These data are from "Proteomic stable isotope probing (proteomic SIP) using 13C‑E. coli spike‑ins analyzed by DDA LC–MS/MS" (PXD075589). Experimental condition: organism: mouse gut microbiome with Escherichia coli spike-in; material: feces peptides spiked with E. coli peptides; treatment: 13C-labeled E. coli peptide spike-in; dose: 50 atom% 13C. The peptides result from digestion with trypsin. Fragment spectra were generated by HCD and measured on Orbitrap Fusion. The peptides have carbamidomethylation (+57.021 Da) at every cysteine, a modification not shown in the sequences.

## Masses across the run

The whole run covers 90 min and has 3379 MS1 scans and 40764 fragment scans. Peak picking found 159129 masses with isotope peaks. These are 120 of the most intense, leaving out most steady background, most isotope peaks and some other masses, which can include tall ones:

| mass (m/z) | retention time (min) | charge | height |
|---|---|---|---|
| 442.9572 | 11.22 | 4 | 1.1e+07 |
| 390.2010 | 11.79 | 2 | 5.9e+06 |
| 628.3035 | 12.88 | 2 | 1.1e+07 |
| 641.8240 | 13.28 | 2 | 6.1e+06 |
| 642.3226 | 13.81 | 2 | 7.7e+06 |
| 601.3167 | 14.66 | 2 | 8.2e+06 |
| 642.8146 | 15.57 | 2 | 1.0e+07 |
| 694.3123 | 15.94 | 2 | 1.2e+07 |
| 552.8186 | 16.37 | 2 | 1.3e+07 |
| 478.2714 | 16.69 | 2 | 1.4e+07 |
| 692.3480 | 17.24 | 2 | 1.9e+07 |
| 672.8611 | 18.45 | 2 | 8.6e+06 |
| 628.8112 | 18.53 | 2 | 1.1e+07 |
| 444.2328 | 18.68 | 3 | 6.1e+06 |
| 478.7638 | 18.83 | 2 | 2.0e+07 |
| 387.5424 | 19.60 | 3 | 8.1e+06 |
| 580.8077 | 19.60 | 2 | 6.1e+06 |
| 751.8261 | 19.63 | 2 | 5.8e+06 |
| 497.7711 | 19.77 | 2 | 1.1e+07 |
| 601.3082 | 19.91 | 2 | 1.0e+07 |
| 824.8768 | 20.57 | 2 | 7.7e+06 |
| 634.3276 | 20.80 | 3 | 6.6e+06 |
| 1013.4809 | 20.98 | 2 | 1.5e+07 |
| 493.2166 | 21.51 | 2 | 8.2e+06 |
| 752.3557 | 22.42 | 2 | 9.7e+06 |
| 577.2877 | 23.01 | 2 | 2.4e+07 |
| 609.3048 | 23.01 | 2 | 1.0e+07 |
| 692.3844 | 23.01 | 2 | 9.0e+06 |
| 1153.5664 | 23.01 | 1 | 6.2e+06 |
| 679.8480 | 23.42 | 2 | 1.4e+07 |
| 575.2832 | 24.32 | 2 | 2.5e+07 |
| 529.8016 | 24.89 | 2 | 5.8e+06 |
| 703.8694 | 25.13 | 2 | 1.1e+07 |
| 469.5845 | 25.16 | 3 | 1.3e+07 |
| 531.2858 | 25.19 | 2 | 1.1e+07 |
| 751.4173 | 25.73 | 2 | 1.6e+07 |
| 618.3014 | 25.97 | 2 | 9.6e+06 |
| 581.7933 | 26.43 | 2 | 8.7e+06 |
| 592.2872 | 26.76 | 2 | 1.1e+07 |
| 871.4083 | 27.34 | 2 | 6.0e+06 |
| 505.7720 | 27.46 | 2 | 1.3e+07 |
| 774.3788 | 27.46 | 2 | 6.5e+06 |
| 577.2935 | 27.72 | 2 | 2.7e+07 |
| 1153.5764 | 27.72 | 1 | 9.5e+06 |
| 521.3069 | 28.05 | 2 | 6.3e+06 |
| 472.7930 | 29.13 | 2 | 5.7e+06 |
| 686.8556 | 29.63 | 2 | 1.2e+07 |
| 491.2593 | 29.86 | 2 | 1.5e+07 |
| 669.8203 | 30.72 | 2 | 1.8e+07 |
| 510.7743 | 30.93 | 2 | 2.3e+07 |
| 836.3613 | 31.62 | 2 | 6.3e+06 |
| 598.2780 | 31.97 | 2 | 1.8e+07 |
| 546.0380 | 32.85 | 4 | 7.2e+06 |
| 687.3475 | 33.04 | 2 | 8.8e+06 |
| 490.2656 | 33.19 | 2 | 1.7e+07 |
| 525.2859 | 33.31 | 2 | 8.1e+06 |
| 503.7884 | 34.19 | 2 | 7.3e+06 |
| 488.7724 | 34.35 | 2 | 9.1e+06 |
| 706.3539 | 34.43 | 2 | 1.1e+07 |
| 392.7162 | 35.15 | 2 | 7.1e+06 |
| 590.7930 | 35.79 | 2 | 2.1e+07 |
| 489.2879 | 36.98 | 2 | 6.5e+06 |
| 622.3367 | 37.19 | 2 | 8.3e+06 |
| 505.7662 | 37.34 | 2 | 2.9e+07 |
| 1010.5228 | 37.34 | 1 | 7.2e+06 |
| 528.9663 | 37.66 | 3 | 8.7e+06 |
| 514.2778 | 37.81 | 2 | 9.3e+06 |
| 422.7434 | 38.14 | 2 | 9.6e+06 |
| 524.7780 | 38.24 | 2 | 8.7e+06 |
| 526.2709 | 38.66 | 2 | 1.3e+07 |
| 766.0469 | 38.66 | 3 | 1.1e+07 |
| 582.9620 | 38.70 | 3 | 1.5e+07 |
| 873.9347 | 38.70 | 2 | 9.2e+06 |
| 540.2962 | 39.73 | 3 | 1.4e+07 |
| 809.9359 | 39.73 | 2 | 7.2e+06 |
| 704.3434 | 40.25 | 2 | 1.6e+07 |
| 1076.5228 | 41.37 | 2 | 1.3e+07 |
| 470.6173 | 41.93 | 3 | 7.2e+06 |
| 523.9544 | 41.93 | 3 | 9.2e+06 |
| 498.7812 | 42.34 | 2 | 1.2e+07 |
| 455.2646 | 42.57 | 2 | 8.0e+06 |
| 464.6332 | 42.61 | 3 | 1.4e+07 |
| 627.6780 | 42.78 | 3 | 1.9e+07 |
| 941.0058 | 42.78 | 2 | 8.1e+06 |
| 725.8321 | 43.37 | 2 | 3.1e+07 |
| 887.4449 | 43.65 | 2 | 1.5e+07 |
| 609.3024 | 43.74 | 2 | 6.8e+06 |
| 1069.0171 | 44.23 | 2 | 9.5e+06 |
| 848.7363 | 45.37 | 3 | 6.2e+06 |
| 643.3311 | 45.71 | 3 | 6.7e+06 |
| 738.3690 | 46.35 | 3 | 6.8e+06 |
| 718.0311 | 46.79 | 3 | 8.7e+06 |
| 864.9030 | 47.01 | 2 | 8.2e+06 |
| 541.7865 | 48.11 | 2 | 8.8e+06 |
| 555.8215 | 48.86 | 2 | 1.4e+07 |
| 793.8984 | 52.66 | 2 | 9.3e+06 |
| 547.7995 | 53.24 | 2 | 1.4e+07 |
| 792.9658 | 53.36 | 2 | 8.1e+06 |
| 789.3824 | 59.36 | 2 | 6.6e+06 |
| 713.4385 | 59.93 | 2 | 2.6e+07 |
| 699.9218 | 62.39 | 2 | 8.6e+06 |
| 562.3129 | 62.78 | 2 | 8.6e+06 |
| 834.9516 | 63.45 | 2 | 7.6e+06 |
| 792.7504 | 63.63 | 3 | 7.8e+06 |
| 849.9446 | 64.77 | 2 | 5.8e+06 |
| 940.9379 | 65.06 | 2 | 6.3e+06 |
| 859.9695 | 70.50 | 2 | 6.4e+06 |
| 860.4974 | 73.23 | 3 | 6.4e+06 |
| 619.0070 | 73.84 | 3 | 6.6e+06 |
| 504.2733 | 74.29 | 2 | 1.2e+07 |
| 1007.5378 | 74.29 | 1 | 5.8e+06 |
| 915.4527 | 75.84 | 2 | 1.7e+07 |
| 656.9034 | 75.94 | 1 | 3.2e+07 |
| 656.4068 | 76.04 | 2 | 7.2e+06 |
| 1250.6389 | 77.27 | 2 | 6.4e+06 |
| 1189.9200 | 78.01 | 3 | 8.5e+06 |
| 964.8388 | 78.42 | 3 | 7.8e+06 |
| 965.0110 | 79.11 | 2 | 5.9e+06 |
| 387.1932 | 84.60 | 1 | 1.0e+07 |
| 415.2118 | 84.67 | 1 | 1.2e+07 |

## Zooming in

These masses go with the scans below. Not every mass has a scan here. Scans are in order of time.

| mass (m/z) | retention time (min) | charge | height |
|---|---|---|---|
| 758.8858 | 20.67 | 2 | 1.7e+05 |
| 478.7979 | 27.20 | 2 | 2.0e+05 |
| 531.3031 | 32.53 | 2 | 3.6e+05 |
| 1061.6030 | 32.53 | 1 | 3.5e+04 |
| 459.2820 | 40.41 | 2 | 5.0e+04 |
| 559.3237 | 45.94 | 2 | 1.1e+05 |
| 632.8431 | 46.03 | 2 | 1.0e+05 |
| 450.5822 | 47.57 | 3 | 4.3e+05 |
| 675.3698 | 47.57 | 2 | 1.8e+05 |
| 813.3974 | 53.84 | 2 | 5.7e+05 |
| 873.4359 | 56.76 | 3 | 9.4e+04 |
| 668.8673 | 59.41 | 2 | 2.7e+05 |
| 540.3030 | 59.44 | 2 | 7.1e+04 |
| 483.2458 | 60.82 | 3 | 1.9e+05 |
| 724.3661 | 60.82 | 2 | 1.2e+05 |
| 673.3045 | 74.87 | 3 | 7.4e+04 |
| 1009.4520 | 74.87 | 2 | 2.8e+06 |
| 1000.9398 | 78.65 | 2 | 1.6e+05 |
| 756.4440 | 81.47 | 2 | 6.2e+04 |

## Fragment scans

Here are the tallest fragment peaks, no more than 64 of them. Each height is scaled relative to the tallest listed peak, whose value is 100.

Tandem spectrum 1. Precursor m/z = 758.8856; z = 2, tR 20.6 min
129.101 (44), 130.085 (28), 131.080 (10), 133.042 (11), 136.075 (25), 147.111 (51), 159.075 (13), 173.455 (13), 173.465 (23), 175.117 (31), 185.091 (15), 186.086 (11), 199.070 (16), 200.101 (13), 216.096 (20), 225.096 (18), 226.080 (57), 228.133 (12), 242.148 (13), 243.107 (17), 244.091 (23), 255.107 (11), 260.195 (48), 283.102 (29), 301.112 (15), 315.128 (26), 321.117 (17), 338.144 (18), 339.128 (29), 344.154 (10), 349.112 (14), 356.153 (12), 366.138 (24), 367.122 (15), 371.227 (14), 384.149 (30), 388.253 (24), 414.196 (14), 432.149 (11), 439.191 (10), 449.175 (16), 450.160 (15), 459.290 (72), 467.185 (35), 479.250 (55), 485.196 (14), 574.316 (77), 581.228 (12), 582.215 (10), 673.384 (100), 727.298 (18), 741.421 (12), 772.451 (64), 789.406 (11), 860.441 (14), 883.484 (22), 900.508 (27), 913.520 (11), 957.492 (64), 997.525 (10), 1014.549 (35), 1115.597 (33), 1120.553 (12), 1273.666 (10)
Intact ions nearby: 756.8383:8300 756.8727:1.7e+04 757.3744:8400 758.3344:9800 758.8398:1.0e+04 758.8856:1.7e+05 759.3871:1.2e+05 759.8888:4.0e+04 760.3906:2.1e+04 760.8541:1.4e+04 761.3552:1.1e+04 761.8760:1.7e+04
Match: ENGTTNQVVDAQIK
Confidence in the match: 0.99
Fragment assignments:
129.101 44 y(1)-H2O
130.085 28 y(1)-NH3
131.080 10 internal-GT-CO
133.042 11 ?
136.075 25 ?
147.111 51 y(1)
159.075 13 internal-GT
173.455 13 ?
173.465 23 ?
175.117 31 ?
185.091 15 ?
186.086 11 ?
199.070 16 ?
200.101 13 internal-AQ
216.096 20 a(2)
225.096 18 ?
226.080 57 b(2)-H2O
228.133 12 internal-QV
242.148 13 internal-QI
243.107 17 internal-NQ
244.091 23 b(2)
255.107 11 ?
260.195 48 y(2)
283.102 29 b(3)-H2O
301.112 15 b(3)
315.128 26 internal-DAQ
321.117 17 ?
338.144 18 ?
339.128 29 ?
344.154 10 internal-TNQ
349.112 14 ?
356.153 12 ?
366.138 24 ?
367.122 15 ?
371.227 14 y(3)-NH3
384.149 30 b(4)-H2O
388.253 24 y(3)
414.196 14 internal-VDAQ
432.149 11 ?
439.191 10 ?
449.175 16 ?
450.160 15 ?
459.290 72 y(4)
467.185 35 ?
479.250 55 ?
485.196 14 b(5)-H2O
574.316 77 y(5)
581.228 12 ?
582.215 10 ?
673.384 100 y(6)
727.298 18 b(7)-H2O
741.421 12 ?
772.451 64 y(7)
789.406 11 ?
860.441 14 ?
883.484 22 y(8)-NH3
900.508 27 y(8)
913.520 11 ?
957.492 64 ?
997.525 10 y(9)-NH3
1014.549 35 y(9)
1115.597 33 y(10)
1120.553 12 ?
1273.666 10 y(12)

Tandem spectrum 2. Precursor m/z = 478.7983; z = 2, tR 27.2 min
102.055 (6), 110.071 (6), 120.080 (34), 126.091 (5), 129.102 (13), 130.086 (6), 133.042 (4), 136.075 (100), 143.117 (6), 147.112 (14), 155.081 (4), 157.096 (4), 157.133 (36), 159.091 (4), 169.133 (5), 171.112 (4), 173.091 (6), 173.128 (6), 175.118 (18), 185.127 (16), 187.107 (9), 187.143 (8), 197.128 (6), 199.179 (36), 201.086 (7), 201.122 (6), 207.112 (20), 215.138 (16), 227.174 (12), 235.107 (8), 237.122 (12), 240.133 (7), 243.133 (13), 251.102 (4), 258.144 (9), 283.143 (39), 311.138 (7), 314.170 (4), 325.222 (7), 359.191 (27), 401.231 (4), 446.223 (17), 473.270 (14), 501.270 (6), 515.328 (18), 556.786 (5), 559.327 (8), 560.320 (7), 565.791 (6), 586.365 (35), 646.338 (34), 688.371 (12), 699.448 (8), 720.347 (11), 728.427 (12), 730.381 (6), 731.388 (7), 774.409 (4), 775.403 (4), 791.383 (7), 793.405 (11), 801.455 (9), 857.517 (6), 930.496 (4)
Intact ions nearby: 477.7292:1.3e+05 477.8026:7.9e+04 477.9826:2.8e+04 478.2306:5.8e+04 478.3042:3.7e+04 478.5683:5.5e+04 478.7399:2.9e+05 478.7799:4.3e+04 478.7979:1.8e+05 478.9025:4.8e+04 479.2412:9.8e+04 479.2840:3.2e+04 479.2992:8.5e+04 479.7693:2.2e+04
Match: VGTIAGAIVR
Confidence in the match: 0.90
Fragment assignments:
102.055 6 ?
110.071 6 ?
120.080 34 ?
126.091 5 ?
129.102 13 a(2)
130.086 6 ?
133.042 4 ?
136.075 100 ?
143.117 6 ?
147.112 14 ?
155.081 4 ?
157.096 4 b(2)
157.133 36 ?
159.091 4 ?
169.133 5 ?
171.112 4 ?
173.091 6 ?
173.128 6 ?
175.118 18 y(1)
185.127 16 ?
187.107 9 ?
187.143 8 ?
197.128 6 ?
199.179 36 ?
201.086 7 ?
201.122 6 ?
207.112 20 ?
215.138 16 ?
227.174 12 ?
235.107 8 ?
237.122 12 ?
240.133 7 b(3)-H2O
243.133 13 ?
251.102 4 ?
258.144 9 b(3)
283.143 39 ?
311.138 7 ?
314.170 4 ?
325.222 7 ?
359.191 27 ?
401.231 4 ?
446.223 17 ?
473.270 14 ?
501.270 6 ?
515.328 18 y(5)
556.786 5 ?
559.327 8 ?
560.320 7 ?
565.791 6 ?
586.365 35 y(6)
646.338 34 ?
688.371 12 ?
699.448 8 y(7)
720.347 11 ?
728.427 12 ?
730.381 6 ?
731.388 7 ?
774.409 4 ?
775.403 4 ?
791.383 7 ?
793.405 11 ?
801.455 9 ?
857.517 6 y(9)
930.496 4 ?

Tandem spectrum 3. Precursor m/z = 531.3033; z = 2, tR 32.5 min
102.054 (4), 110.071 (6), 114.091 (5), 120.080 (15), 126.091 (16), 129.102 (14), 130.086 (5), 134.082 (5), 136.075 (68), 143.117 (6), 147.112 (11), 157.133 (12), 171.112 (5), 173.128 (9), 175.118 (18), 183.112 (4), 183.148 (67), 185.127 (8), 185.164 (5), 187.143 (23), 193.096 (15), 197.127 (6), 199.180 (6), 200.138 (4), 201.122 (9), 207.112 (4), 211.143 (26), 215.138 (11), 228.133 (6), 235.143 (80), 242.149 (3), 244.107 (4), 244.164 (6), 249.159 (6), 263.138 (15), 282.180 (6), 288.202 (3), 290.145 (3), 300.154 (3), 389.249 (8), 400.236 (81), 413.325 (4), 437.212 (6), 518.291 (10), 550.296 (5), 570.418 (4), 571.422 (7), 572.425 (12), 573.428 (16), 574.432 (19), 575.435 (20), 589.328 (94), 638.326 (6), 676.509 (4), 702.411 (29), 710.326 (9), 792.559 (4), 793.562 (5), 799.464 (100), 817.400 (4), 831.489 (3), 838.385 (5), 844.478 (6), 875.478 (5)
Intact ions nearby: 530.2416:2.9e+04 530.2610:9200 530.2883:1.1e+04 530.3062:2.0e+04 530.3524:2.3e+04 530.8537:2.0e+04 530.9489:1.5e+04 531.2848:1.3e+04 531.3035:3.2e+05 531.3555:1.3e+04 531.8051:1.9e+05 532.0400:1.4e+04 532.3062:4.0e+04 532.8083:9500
Match: YVPIAETIR
Confidence in the match: 0.99
Fragment assignments:
102.054 4 E immonium
110.071 6 ?
114.091 5 ?
120.080 15 ?
126.091 16 ?
129.102 14 ?
130.086 5 ?
134.082 5 ?
136.075 68 Y immonium
143.117 6 ?
147.112 11 ?
157.133 12 internal-IA-CO
171.112 5 ?
173.128 9 ?
175.118 18 y(1)
183.112 4 ?
183.148 67 internal-PI-CO
185.127 8 internal-IA
185.164 5 ?
187.143 23 internal-TI-CO
193.096 15 ?
197.127 6 internal-VP
199.180 6 ?
200.138 4 ?
201.122 9 ?
207.112 4 ?
211.143 26 internal-PI
215.138 11 internal-TI
228.133 6 ?
235.143 80 a(2)
242.149 3 ?
244.107 4 ?
244.164 6 ?
249.159 6 ?
263.138 15 b(2)
282.180 6 internal-PIA
288.202 3 y(2)
290.145 3 ?
300.154 3 ?
389.249 8 y(3)
400.236 81 y(7)^2
413.325 4 ?
437.212 6 ?
518.291 10 y(4)
550.296 5 ?
570.418 4 ?
571.422 7 ?
572.425 12 ?
573.428 16 ?
574.432 19 ?
575.435 20 ?
589.328 94 y(5)
638.326 6 ?
676.509 4 ?
702.411 29 y(6)
710.326 9 ?
792.559 4 ?
793.562 5 ?
799.464 100 y(7)
817.400 4 ?
831.489 3 ?
838.385 5 ?
844.478 6 ?
875.478 5 ?

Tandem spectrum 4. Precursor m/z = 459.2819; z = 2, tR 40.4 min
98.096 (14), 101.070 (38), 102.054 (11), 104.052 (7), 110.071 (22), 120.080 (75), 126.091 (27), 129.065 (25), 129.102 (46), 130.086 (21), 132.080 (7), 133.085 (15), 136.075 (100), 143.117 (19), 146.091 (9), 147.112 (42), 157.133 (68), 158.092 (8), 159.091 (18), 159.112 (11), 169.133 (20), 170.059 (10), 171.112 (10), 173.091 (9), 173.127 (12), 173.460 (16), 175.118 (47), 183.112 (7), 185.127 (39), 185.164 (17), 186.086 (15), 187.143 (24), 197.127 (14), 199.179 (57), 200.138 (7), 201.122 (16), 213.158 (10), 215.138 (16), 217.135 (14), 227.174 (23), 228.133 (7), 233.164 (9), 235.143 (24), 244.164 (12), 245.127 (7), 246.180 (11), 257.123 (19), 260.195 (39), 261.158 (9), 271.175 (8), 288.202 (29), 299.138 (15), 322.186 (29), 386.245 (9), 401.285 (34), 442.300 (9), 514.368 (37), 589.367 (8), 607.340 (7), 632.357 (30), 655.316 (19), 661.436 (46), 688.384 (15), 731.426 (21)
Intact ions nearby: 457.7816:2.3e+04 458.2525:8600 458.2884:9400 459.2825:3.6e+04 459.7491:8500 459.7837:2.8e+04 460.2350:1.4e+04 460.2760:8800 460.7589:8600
Match: AGQFIILR
Confidence in the match: 0.95
Fragment assignments:
98.096 14 ?
101.070 38 a(2)
102.054 11 ?
104.052 7 ?
110.071 22 ?
120.080 75 F immonium
126.091 27 ?
129.065 25 b(2)
129.102 46 ?
130.086 21 ?
132.080 7 ?
133.085 15 ?
136.075 100 ?
143.117 19 ?
146.091 9 ?
147.112 42 ?
157.133 68 ?
158.092 8 y(1)-NH3
159.091 18 ?
159.112 11 ?
169.133 20 ?
170.059 10 ?
171.112 10 ?
173.091 9 ?
173.127 12 ?
173.460 16 ?
175.118 47 y(1)
183.112 7 ?
185.127 39 ?
185.164 17 ?
186.086 15 ?
187.143 24 ?
197.127 14 ?
199.179 57 ?
200.138 7 ?
201.122 16 ?
213.158 10 ?
215.138 16 ?
217.135 14 ?
227.174 23 ?
228.133 7 ?
233.164 9 ?
235.143 24 ?
244.164 12 ?
245.127 7 ?
246.180 11 ?
257.123 19 b(3)
260.195 39 ?
261.158 9 ?
271.175 8 y(2)-NH3
288.202 29 y(2)
299.138 15 ?
322.186 29 ?
386.245 9 ?
401.285 34 y(3)
442.300 9 ?
514.368 37 y(4)
589.367 8 ?
607.340 7 ?
632.357 30 ?
655.316 19 ?
661.436 46 y(5)
688.384 15 ?
731.426 21 ?

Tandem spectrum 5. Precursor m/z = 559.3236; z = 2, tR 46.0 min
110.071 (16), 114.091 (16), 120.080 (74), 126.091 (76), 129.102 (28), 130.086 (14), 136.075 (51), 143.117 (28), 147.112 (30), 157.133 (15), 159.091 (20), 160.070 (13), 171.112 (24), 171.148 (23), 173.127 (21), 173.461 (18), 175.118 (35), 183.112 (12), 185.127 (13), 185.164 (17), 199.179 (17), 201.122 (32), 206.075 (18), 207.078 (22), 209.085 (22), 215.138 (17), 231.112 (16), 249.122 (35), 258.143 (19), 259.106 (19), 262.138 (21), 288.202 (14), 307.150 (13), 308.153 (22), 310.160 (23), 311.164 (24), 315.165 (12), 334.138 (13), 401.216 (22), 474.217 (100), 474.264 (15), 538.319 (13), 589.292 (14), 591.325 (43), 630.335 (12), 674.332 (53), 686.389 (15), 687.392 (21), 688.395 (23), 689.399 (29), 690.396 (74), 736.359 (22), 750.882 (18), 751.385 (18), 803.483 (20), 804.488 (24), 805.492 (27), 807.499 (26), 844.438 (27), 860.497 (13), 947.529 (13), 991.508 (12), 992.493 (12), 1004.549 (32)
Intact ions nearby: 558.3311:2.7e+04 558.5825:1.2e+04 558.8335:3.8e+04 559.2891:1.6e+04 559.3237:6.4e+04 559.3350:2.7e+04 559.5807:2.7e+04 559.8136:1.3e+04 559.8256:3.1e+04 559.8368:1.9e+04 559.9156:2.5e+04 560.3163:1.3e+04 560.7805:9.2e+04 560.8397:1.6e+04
Match: IGSGLVSVMVR
Confidence in the match: 0.99
Fragment assignments:
110.071 16 ?
114.091 16 ?
120.080 74 ?
126.091 76 ?
129.102 28 ?
130.086 14 ?
136.075 51 ?
143.117 28 a(2)
147.112 30 ?
157.133 15 ?
159.091 20 ?
160.070 13 ?
171.112 24 b(2)
171.148 23 ?
173.127 21 ?
173.461 18 ?
175.118 35 y(1)
183.112 12 ?
185.127 13 ?
185.164 17 ?
199.179 17 ?
201.122 32 ?
206.075 18 ?
207.078 22 ?
209.085 22 ?
215.138 17 ?
231.112 16 ?
249.122 35 ?
258.143 19 b(3)
259.106 19 ?
262.138 21 ?
288.202 14 ?
307.150 13 ?
308.153 22 ?
310.160 23 ?
311.164 24 ?
315.165 12 b(4)
334.138 13 ?
401.216 22 ?
474.217 100 ?
474.264 15 y(9)^2
538.319 13 ?
589.292 14 ?
591.325 43 y(5)
630.335 12 ?
674.332 53 ?
686.389 15 ?
687.392 21 ?
688.395 23 ?
689.399 29 ?
690.396 74 y(6)
736.359 22 ?
750.882 18 ?
751.385 18 ?
803.483 20 y(7)
804.488 24 ?
805.492 27 ?
807.499 26 ?
844.438 27 ?
860.497 13 y(8)
947.529 13 y(9)
991.508 12 ?
992.493 12 ?
1004.549 32 y(10)

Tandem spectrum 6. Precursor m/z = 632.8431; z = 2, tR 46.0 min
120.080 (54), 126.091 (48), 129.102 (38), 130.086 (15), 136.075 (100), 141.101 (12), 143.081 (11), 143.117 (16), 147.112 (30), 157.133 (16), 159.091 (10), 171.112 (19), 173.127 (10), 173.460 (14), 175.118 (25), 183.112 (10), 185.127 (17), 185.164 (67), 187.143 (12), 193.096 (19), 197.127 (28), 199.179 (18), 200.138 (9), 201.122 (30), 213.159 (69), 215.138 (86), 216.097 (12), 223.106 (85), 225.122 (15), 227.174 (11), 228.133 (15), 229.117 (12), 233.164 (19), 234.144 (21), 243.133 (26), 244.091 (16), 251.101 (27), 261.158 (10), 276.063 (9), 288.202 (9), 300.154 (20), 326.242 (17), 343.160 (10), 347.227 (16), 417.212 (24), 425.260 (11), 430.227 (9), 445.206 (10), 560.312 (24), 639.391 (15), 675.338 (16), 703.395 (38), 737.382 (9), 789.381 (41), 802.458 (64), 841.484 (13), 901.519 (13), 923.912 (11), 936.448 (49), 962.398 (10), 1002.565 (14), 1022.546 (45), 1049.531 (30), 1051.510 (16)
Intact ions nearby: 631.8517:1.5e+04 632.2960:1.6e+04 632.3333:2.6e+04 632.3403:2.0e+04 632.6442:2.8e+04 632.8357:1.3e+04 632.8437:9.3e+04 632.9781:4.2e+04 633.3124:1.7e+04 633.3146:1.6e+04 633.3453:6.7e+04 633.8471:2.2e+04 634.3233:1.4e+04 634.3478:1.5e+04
Match: EIGYVNEILSK
Confidence in the match: 0.99
Fragment assignments:
120.080 54 ?
126.091 48 ?
129.102 38 y(1)-H2O
130.086 15 y(1)-NH3
136.075 100 Y immonium
141.101 12 ?
143.081 11 ?
143.117 16 ?
147.112 30 y(1)
157.133 16 ?
159.091 10 ?
171.112 19 ?
173.127 10 ?
173.460 14 ?
175.118 25 ?
183.112 10 ?
185.127 17 ?
185.164 67 ?
187.143 12 ?
193.096 19 ?
197.127 28 ?
199.179 18 ?
200.138 9 ?
201.122 30 ?
213.159 69 ?
215.138 86 a(2)
216.097 12 ?
223.106 85 ?
225.122 15 b(2)-H2O
227.174 11 ?
228.133 15 ?
229.117 12 ?
233.164 19 ?
234.144 21 y(2)
243.133 26 b(2)
244.091 16 ?
251.101 27 ?
261.158 10 ?
276.063 9 ?
288.202 9 ?
300.154 20 b(3)
326.242 17 ?
343.160 10 internal-VNE
347.227 16 y(3)
417.212 24 ?
425.260 11 ?
430.227 9 ?
445.206 10 b(4)-H2O
560.312 24 ?
639.391 15 ?
675.338 16 ?
703.395 38 y(6)
737.382 9 ?
789.381 41 ?
802.458 64 y(7)
841.484 13 ?
901.519 13 ?
923.912 11 ?
936.448 49 ?
962.398 10 ?
1002.565 14 ?
1022.546 45 y(9)
1049.531 30 ?
1051.510 16 ?

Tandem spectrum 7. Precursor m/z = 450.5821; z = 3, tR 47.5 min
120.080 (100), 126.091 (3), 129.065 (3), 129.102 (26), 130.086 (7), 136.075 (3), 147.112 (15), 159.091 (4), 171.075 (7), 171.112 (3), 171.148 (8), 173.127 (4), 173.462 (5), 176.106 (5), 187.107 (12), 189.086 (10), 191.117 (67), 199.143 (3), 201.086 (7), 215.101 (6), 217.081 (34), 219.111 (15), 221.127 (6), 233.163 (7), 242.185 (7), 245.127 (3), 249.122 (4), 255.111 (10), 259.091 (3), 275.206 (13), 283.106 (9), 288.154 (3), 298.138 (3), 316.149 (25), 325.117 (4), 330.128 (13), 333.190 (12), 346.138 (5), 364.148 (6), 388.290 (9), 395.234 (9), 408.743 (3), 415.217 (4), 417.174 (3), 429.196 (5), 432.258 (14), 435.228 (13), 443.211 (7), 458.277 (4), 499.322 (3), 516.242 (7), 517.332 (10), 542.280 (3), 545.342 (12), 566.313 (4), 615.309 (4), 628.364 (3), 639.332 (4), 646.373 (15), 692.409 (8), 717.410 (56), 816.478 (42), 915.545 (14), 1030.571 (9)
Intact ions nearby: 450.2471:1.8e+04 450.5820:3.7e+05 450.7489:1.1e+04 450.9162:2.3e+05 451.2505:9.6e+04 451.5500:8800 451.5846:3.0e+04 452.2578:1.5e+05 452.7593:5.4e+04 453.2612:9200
Match: AFTDVVAEELKK
Confidence in the match: 0.99
Fragment assignments:
120.080 100 F immonium
126.091 3 ?
129.065 3 ?
129.102 26 y(1)-H2O
130.086 7 y(1)-NH3
136.075 3 ?
147.112 15 y(1)
159.091 4 ?
171.075 7 ?
171.112 3 internal-VA
171.148 8 internal-VV-CO
173.127 4 ?
173.462 5 ?
176.106 5 ?
187.107 12 internal-DV-CO
189.086 10 internal-TD-CO
191.117 67 a(2)
199.143 3 internal-VV
201.086 7 internal-AE
215.101 6 internal-DV
217.081 34 internal-TD
219.111 15 b(2)
221.127 6 internal-FT-CO
233.163 7 ?
242.185 7 internal-LK
245.127 3 ?
249.122 4 internal-FT
255.111 10 ?
259.091 3 internal-EE
275.206 13 y(2)
283.106 9 ?
288.154 3 ?
298.138 3 internal-TDV-H2O
316.149 25 internal-TDV
325.117 4 ?
330.128 13 internal-AEE
333.190 12 ?
346.138 5 internal-FTD-H2O
364.148 6 internal-FTD
388.290 9 y(3)
395.234 9 ?
408.743 3 y(7)^2
415.217 4 internal-TDVV
417.174 3 b(4)-H2O
429.196 5 internal-VAEE
432.258 14 ?
435.228 13 ?
443.211 7 internal-AEEL
458.277 4 y(8)^2
499.322 3 y(4)-H2O
516.242 7 b(5)-H2O
517.332 10 y(4)
542.280 3 ?
545.342 12 ?
566.313 4 y(10)^2
615.309 4 b(6)-H2O
628.364 3 y(5)-H2O
639.332 4 ?
646.373 15 y(5)
692.409 8 ?
717.410 56 y(6)
816.478 42 y(7)
915.545 14 y(8)
1030.571 9 y(9)

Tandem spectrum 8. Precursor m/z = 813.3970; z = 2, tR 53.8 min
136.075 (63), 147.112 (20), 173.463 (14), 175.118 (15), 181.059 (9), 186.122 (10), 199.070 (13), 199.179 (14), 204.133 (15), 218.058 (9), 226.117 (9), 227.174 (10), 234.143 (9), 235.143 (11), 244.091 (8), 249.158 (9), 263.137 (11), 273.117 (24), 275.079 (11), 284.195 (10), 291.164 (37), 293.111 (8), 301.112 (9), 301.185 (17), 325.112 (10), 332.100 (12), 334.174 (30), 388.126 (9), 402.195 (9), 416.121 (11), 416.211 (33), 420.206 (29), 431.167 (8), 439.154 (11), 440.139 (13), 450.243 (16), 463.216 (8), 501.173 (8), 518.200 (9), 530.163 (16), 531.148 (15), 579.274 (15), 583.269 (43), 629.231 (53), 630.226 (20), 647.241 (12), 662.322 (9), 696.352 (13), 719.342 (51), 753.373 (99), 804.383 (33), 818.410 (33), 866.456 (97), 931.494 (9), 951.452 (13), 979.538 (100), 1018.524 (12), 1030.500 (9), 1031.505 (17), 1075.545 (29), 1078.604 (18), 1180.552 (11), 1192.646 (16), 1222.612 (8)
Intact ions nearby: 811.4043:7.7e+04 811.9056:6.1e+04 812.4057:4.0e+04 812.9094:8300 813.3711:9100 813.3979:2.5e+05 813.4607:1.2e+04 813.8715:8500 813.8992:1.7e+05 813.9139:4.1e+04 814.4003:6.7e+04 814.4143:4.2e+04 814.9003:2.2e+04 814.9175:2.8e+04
Match: no peptide assigned

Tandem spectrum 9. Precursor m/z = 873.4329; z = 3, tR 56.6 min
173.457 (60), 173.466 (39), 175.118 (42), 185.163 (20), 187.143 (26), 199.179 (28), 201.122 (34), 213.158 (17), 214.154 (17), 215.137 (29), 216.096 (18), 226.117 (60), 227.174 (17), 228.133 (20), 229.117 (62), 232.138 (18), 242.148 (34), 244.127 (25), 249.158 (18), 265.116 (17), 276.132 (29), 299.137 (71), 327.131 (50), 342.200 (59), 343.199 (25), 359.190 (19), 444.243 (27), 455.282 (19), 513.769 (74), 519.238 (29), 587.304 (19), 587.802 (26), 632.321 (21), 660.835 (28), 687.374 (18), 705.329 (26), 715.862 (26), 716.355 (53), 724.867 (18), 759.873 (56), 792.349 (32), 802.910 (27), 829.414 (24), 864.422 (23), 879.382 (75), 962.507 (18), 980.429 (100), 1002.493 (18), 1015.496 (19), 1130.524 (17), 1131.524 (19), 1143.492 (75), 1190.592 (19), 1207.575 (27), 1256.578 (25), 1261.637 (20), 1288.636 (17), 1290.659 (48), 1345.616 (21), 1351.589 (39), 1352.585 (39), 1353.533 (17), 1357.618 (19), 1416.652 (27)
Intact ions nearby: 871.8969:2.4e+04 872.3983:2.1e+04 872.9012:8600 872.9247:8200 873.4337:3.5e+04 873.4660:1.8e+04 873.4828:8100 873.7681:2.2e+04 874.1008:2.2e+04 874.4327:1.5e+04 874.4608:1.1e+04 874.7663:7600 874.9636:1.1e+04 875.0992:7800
Match: GSVVTPQHLNDITLYTSCIDQEK
Confidence in the match: 0.99
Fragment assignments:
173.457 60 ?
173.466 39 ?
175.118 42 ?
185.163 20 ?
187.143 26 ?
199.179 28 ?
201.122 34 ?
213.158 17 ?
214.154 17 ?
215.137 29 ?
216.096 18 ?
226.117 60 b(3)-H2O
227.174 17 ?
228.133 20 ?
229.117 62 ?
232.138 18 ?
242.148 34 ?
244.127 25 b(3)
249.158 18 ?
265.116 17 ?
276.132 29 ?
299.137 71 ?
327.131 50 ?
342.200 59 ?
343.199 25 b(4)
359.190 19 ?
444.243 27 b(5)
455.282 19 ?
513.769 74 ?
519.238 29 y(4)
587.304 19 ?
587.802 26 ?
632.321 21 y(5)
660.835 28 ?
687.374 18 ?
705.329 26 internal-PQHLND
715.862 26 ?
716.355 53 ?
724.867 18 ?
759.873 56 ?
792.349 32 y(6)
802.910 27 ?
829.414 24 ?
864.422 23 ?
879.382 75 y(7)
962.507 18 ?
980.429 100 y(8)
1002.493 18 ?
1015.496 19 ?
1130.524 17 ?
1131.524 19 ?
1143.492 75 y(9)
1190.592 19 ?
1207.575 27 ?
1256.578 25 y(10)
1261.637 20 b(12)
1288.636 17 ?
1290.659 48 ?
1345.616 21 ?
1351.589 39 ?
1352.585 39 ?
1353.533 17 ?
1357.618 19 y(11)
1416.652 27 ?

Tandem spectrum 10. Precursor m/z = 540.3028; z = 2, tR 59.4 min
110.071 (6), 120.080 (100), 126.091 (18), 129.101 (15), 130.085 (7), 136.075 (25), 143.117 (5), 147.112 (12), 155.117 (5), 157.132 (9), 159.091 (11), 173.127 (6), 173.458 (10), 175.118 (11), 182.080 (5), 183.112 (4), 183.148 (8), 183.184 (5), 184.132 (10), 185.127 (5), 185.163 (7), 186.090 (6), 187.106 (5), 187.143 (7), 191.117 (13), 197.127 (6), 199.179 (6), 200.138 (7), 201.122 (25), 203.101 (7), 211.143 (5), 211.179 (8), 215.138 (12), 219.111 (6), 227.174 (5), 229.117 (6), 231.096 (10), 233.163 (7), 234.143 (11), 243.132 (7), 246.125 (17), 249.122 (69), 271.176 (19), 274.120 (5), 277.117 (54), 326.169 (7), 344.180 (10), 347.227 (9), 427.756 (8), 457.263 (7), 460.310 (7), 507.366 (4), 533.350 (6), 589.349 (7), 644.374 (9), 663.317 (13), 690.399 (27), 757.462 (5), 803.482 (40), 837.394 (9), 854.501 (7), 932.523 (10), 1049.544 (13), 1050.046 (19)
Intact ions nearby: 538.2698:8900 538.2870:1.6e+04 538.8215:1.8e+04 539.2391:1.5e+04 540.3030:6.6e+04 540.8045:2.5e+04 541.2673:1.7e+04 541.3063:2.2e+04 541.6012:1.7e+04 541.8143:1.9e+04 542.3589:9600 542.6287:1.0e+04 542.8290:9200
Match: FEITEILSK
Confidence in the match: 0.99
Fragment assignments:
110.071 6 ?
120.080 100 F immonium
126.091 18 ?
129.101 15 y(1)-H2O
130.085 7 y(1)-NH3
136.075 25 ?
143.117 5 ?
147.112 12 y(1)
155.117 5 ?
157.132 9 ?
159.091 11 ?
173.127 6 internal-LS-CO
173.458 10 ?
175.118 11 ?
182.080 5 ?
183.112 4 internal-LS-H2O
183.148 8 ?
183.184 5 ?
184.132 10 ?
185.127 5 ?
185.163 7 ?
186.090 6 ?
187.106 5 ?
187.143 7 internal-IT-CO
191.117 13 ?
197.127 6 internal-IT-H2O
199.179 6 internal-IL-CO
200.138 7 ?
201.122 25 internal-LS
203.101 7 internal-TE-CO
211.143 5 ?
211.179 8 ?
215.138 12 internal-IT
219.111 6 ?
227.174 5 internal-IL
229.117 6 ?
231.096 10 internal-TE
233.163 7 ?
234.143 11 y(2)
243.132 7 internal-EI
246.125 17 ?
249.122 69 a(2)
271.176 19 ?
274.120 5 ?
277.117 54 b(2)
326.169 7 internal-EIT-H2O
344.180 10 internal-EIT
347.227 9 y(3)
427.756 8 ?
457.263 7 internal-ITEI
460.310 7 y(4)
507.366 4 ?
533.350 6 ?
589.349 7 y(5)
644.374 9 ?
663.317 13 ?
690.399 27 y(6)
757.462 5 ?
803.482 40 y(7)
837.394 9 ?
854.501 7 ?
932.523 10 y(8)
1049.544 13 ?
1050.046 19 ?

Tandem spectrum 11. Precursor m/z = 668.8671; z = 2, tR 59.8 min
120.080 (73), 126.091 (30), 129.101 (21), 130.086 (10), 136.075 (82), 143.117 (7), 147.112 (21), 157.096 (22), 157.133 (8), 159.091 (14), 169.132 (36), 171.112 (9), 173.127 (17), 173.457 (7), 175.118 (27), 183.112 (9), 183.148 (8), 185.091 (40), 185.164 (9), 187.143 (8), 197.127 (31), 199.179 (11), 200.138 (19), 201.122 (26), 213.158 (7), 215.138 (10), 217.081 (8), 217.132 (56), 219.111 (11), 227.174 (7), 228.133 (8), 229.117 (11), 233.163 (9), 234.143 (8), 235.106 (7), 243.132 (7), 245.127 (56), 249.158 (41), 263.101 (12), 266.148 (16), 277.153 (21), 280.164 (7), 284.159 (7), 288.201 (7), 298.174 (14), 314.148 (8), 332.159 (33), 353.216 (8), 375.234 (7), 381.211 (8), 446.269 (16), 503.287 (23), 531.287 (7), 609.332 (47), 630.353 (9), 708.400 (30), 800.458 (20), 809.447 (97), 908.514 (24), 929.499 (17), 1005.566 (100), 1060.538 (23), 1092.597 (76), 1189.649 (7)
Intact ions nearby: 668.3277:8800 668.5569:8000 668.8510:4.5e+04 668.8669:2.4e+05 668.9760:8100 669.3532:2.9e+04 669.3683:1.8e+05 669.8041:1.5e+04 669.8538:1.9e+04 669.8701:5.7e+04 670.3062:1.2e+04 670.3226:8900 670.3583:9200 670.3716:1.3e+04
Match: FPSPVTVYASIR
Confidence in the match: 0.99
Fragment assignments:
120.080 73 F immonium
126.091 30 ?
129.101 21 ?
130.086 10 ?
136.075 82 Y immonium
143.117 7 ?
147.112 21 ?
157.096 22 internal-PS-CO
157.133 8 ?
159.091 14 ?
169.132 36 internal-PV-CO
171.112 9 ?
173.127 17 internal-VT-CO
173.457 7 ?
175.118 27 y(1)
183.112 9 internal-VT-H2O
183.148 8 ?
185.091 40 internal-PS
185.164 9 ?
187.143 8 ?
197.127 31 internal-PV
199.179 11 ?
200.138 19 ?
201.122 26 internal-VT
213.158 7 ?
215.138 10 ?
217.081 8 ?
217.132 56 a(2)
219.111 11 ?
227.174 7 ?
228.133 8 ?
229.117 11 ?
233.163 9 ?
234.143 8 ?
235.106 7 internal-YA
243.132 7 ?
245.127 56 b(2)
249.158 41 ?
263.101 12 ?
266.148 16 internal-SPV-H2O
277.153 21 ?
280.164 7 internal-PVT-H2O
284.159 7 internal-SPV
288.201 7 y(2)
298.174 14 internal-PVT
314.148 8 b(3)-H2O
332.159 33 b(3)
353.216 8 ?
375.234 7 y(3)
381.211 8 internal-PSPV
446.269 16 y(4)
503.287 23 y(9)^2
531.287 7 ?
609.332 47 y(5)
630.353 9 ?
708.400 30 y(6)
800.458 20 ?
809.447 97 y(7)
908.514 24 y(8)
929.499 17 ?
1005.566 100 y(9)
1060.538 23 ?
1092.597 76 y(10)
1189.649 7 y(11)

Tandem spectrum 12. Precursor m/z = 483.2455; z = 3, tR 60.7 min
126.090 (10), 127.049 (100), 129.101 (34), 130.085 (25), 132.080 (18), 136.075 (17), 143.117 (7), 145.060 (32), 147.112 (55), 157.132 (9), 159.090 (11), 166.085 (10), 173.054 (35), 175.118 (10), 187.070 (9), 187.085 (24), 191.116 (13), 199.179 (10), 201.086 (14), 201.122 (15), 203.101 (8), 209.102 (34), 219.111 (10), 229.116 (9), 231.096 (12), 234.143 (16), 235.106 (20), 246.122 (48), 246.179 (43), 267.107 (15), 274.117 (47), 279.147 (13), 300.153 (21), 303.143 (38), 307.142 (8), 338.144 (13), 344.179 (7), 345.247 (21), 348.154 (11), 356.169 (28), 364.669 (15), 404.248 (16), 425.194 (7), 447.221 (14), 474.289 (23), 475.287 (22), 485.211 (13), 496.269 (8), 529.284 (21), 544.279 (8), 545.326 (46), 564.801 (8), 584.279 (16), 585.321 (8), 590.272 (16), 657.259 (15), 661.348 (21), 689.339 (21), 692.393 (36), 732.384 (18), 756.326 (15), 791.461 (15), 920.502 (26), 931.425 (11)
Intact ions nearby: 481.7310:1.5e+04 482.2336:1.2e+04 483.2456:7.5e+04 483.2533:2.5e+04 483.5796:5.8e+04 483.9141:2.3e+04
Match: GDFAHEVFAEVVK
Confidence in the match: 0.99
Fragment assignments:
126.090 10 ?
127.049 100 ?
129.101 34 y(1)-H2O
130.085 25 y(1)-NH3
132.080 18 ?
136.075 17 ?
143.117 7 ?
145.060 32 a(2)
147.112 55 y(1)
157.132 9 ?
159.090 11 ?
166.085 10 ?
173.054 35 b(2)
175.118 10 ?
187.070 9 ?
187.085 24 ?
191.116 13 ?
199.179 10 ?
201.086 14 ?
201.122 15 ?
203.101 8 ?
209.102 34 ?
219.111 10 ?
229.116 9 ?
231.096 12 ?
234.143 16 ?
235.106 20 ?
246.122 48 ?
246.179 43 y(2)
267.107 15 ?
274.117 47 ?
279.147 13 ?
300.153 21 internal-AEV
303.143 38 ?
307.142 8 ?
338.144 13 internal-AHE
344.179 7 ?
345.247 21 y(3)
348.154 11 internal-FAE
356.169 28 internal-FAH
364.669 15 ?
404.248 16 ?
425.194 7 ?
447.221 14 internal-EVFA
474.289 23 y(4)
475.287 22 ?
485.211 13 internal-FAHE
496.269 8 ?
529.284 21 y(9)^2
544.279 8 ?
545.326 46 y(5)
564.801 8 y(10)^2
584.279 16 ?
585.321 8 ?
590.272 16 ?
657.259 15 b(6)
661.348 21 ?
689.339 21 ?
692.393 36 y(6)
732.384 18 ?
756.326 15 b(7)
791.461 15 y(7)
920.502 26 y(8)
931.425 11 ?

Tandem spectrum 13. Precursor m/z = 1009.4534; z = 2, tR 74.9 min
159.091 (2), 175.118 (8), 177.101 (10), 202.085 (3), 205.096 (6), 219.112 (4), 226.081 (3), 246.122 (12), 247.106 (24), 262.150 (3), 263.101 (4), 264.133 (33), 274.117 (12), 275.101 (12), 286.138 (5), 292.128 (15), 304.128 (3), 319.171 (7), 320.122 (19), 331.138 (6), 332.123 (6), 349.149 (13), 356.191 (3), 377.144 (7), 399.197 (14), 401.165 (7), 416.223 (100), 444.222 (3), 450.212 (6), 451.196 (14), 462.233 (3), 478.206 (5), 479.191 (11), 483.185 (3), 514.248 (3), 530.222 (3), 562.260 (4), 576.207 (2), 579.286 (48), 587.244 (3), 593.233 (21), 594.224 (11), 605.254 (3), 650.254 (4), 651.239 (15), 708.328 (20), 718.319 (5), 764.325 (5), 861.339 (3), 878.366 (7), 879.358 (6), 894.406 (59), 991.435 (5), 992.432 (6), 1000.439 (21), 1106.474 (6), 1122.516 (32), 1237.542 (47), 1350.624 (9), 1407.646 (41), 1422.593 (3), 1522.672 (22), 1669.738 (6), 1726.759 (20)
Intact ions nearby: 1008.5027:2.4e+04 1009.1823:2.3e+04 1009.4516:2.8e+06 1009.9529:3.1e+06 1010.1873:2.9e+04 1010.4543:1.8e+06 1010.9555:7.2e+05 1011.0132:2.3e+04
Match: QYGFDGLDLDWEYPGSR
Confidence in the match: 0.99
Fragment assignments:
159.091 2 W immonium
175.118 8 y(1)
177.101 10 internal-GF-CO
202.085 3 ?
205.096 6 internal-GF
219.112 4 ?
226.081 3 ?
246.122 12 ?
247.106 24 ?
262.150 3 y(2)
263.101 4 internal-FD
264.133 33 a(2)
274.117 12 b(2)-H2O
275.101 12 b(2)-NH3
286.138 5 internal-DGL
292.128 15 b(2)
304.128 3 ?
319.171 7 y(3)
320.122 19 internal-GFD
331.138 6 b(3)-H2O
332.123 6 b(3)-NH3
349.149 13 b(3)
356.191 3 ?
377.144 7 internal-GFDG
399.197 14 y(4)-NH3
401.165 7 internal-DGLD
416.223 100 y(4)
444.222 3 ?
450.212 6 ?
451.196 14 ?
462.233 3 ?
478.206 5 b(4)-H2O
479.191 11 b(4)-NH3
483.185 3 internal-YGFD
514.248 3 ?
530.222 3 internal-DLDW
562.260 4 y(5)-NH3
576.207 2 ?
579.286 48 y(5)
587.244 3 ?
593.233 21 b(5)-H2O
594.224 11 ?
605.254 3 ?
650.254 4 b(6)-H2O
651.239 15 b(6)-NH3
708.328 20 y(6)
718.319 5 ?
764.325 5 b(7)-NH3
861.339 3 ?
878.366 7 b(8)-H2O
879.358 6 ?
894.406 59 y(7)
991.435 5 ?
992.432 6 b(9)-NH3
1000.439 21 parent-H2O^2
1106.474 6 b(10)-H2O
1122.516 32 y(9)
1237.542 47 y(10)
1350.624 9 y(11)
1407.646 41 y(12)
1422.593 3 ?
1522.672 22 y(13)
1669.738 6 y(14)
1726.759 20 y(15)

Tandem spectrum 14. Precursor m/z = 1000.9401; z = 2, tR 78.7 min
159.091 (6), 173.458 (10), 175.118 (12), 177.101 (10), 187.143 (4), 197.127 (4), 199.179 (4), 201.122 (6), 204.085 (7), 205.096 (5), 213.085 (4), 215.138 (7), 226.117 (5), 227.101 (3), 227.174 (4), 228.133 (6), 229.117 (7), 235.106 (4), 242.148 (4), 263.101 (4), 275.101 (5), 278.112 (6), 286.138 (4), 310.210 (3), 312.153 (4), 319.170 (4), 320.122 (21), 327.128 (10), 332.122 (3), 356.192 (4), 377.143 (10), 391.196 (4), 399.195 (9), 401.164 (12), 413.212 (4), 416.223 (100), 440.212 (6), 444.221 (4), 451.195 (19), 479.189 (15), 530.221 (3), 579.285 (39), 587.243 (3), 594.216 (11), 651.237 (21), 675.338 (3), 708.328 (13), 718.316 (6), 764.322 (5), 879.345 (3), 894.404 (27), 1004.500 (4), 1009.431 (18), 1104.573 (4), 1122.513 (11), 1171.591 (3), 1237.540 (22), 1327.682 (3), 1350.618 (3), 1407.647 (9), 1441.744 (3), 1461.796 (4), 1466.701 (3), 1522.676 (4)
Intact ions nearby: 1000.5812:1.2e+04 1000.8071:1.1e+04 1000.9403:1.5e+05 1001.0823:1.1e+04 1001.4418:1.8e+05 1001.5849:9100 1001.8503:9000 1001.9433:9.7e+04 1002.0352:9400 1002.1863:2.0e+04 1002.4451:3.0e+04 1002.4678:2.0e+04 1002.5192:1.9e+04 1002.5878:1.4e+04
Relative to scan 13, this peptide measures about 17.03 Da lighter. Recurring here: that scan's y(5), y(6), y(7), y(9), y(10), y(11), y(12) and y(13). Shifted by that mass: scan 13's b(2) to 275.101, b(3) to 332.122.
Match: (pyro)-QYGFDGLDLDWEYPGSR
Confidence in the match: 0.99
Fragment assignments:
159.091 6 W immonium
173.458 10 ?
175.118 12 y(1)
177.101 10 internal-GF-CO
187.143 4 ?
197.127 4 ?
199.179 4 ?
201.122 6 internal-LD-CO
204.085 7 ?
205.096 5 internal-GF
213.085 4 ?
215.138 7 ?
226.117 5 ?
227.101 3 ?
227.174 4 ?
228.133 6 ?
229.117 7 internal-LD
235.106 4 internal-FD-CO
242.148 4 ?
263.101 4 internal-FD
275.101 5 b(2)
278.112 6 ?
286.138 4 internal-DGL
310.210 3 ?
312.153 4 ?
319.170 4 y(3)
320.122 21 internal-GFD
327.128 10 ?
332.122 3 b(3)
356.192 4 ?
377.143 10 internal-GFDG
391.196 4 ?
399.195 9 y(4)-NH3
401.164 12 internal-DGLD
413.212 4 ?
416.223 100 y(4)
440.212 6 ?
444.221 4 ?
451.195 19 a(4)
479.189 15 b(4)
530.221 3 internal-DLDW
579.285 39 y(5)
587.243 3 ?
594.216 11 b(5)
651.237 21 b(6)
675.338 3 ?
708.328 13 y(6)
718.316 6 ?
764.322 5 b(7)
879.345 3 b(8)
894.404 27 y(7)
1004.500 4 ?
1009.431 18 y(8)
1104.573 4 ?
1122.513 11 y(9)
1171.591 3 ?
1237.540 22 y(10)
1327.682 3 ?
1350.618 3 y(11)
1407.647 9 y(12)
1441.744 3 ?
1461.796 4 ?
1466.701 3 ?
1522.676 4 y(13)

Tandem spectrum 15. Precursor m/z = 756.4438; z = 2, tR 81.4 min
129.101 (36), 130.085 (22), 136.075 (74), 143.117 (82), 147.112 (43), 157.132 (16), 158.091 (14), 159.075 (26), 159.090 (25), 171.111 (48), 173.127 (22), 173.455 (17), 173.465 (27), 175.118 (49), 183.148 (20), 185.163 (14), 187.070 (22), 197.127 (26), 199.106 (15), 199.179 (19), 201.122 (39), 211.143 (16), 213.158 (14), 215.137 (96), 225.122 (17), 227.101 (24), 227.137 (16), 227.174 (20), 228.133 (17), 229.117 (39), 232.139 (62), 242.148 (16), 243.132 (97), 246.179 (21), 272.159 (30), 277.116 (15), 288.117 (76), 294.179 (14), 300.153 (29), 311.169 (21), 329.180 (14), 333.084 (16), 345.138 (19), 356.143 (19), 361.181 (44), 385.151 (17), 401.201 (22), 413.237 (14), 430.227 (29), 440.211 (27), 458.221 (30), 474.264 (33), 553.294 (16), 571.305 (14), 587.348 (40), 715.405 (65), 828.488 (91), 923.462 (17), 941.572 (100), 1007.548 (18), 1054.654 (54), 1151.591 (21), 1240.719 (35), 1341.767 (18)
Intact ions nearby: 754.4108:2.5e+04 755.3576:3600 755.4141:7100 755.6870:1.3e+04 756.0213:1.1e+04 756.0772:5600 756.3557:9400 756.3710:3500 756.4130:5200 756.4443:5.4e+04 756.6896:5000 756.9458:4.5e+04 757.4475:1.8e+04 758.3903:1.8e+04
Match: GITGEILLQLLEGR
Confidence in the match: 0.99
Fragment assignments:
129.101 36 ?
130.085 22 ?
136.075 74 ?
143.117 82 a(2)
147.112 43 ?
157.132 16 ?
158.091 14 y(1)-NH3
159.075 26 internal-TG
159.090 25 ?
171.111 48 b(2)
173.127 22 ?
173.455 17 ?
173.465 27 ?
175.118 49 y(1)
183.148 20 ?
185.163 14 ?
187.070 22 internal-GE
197.127 26 internal-IT-H2O
199.106 15 ?
199.179 19 internal-IL-CO
201.122 39 ?
211.143 16 ?
213.158 14 ?
215.137 96 internal-IT
225.122 17 internal-EI-H2O
227.101 24 ?
227.137 16 ?
227.174 20 internal-IL
228.133 17 ?
229.117 39 ?
232.139 62 y(2)
242.148 16 internal-LQ
243.132 97 internal-EI
246.179 21 ?
272.159 30 b(3)
277.116 15 ?
288.117 76 internal-TGE
294.179 14 ?
300.153 29 internal-GEI
311.169 21 b(4)-H2O
329.180 14 b(4)
333.084 16 ?
345.138 19 ?
356.143 19 ?
361.181 44 y(3)
385.151 17 ?
401.201 22 internal-ITGE
413.237 14 internal-GEIL
430.227 29 a(5)
440.211 27 b(5)-H2O
458.221 30 b(5)
474.264 33 y(4)
553.294 16 b(6)-H2O
571.305 14 b(6)
587.348 40 y(5)
715.405 65 y(6)
828.488 91 y(7)
923.462 17 ?
941.572 100 y(8)
1007.548 18 ?
1054.654 54 y(9)
1151.591 21 ?
1240.719 35 y(11)
1341.767 18 y(12)

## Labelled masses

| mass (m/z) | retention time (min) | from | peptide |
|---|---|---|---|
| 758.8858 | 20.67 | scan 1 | ENGTTNQVVDAQIK |
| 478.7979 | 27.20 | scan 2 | VGTIAGAIVR |
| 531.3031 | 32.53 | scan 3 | YVPIAETIR |
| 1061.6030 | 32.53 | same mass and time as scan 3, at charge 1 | YVPIAETIR |
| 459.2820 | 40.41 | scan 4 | AGQFIILR |
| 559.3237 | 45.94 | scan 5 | IGSGLVSVMVR |
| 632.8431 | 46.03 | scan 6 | EIGYVNEILSK |
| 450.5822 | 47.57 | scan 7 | AFTDVVAEELKK |
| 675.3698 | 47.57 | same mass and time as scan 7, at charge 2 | AFTDVVAEELKK |
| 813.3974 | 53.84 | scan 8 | unlabelled |
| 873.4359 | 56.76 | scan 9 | GSVVTPQHLNDITLYTSCIDQEK |
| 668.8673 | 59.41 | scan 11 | FPSPVTVYASIR |
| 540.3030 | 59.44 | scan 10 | FEITEILSK |
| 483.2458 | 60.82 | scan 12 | GDFAHEVFAEVVK |
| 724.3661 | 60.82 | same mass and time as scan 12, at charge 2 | GDFAHEVFAEVVK |
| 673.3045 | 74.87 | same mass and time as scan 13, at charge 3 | QYGFDGLDLDWEYPGSR |
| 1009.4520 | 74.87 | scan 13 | QYGFDGLDLDWEYPGSR |
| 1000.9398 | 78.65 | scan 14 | (pyro)-QYGFDGLDLDWEYPGSR |
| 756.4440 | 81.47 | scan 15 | GITGEILLQLLEGR |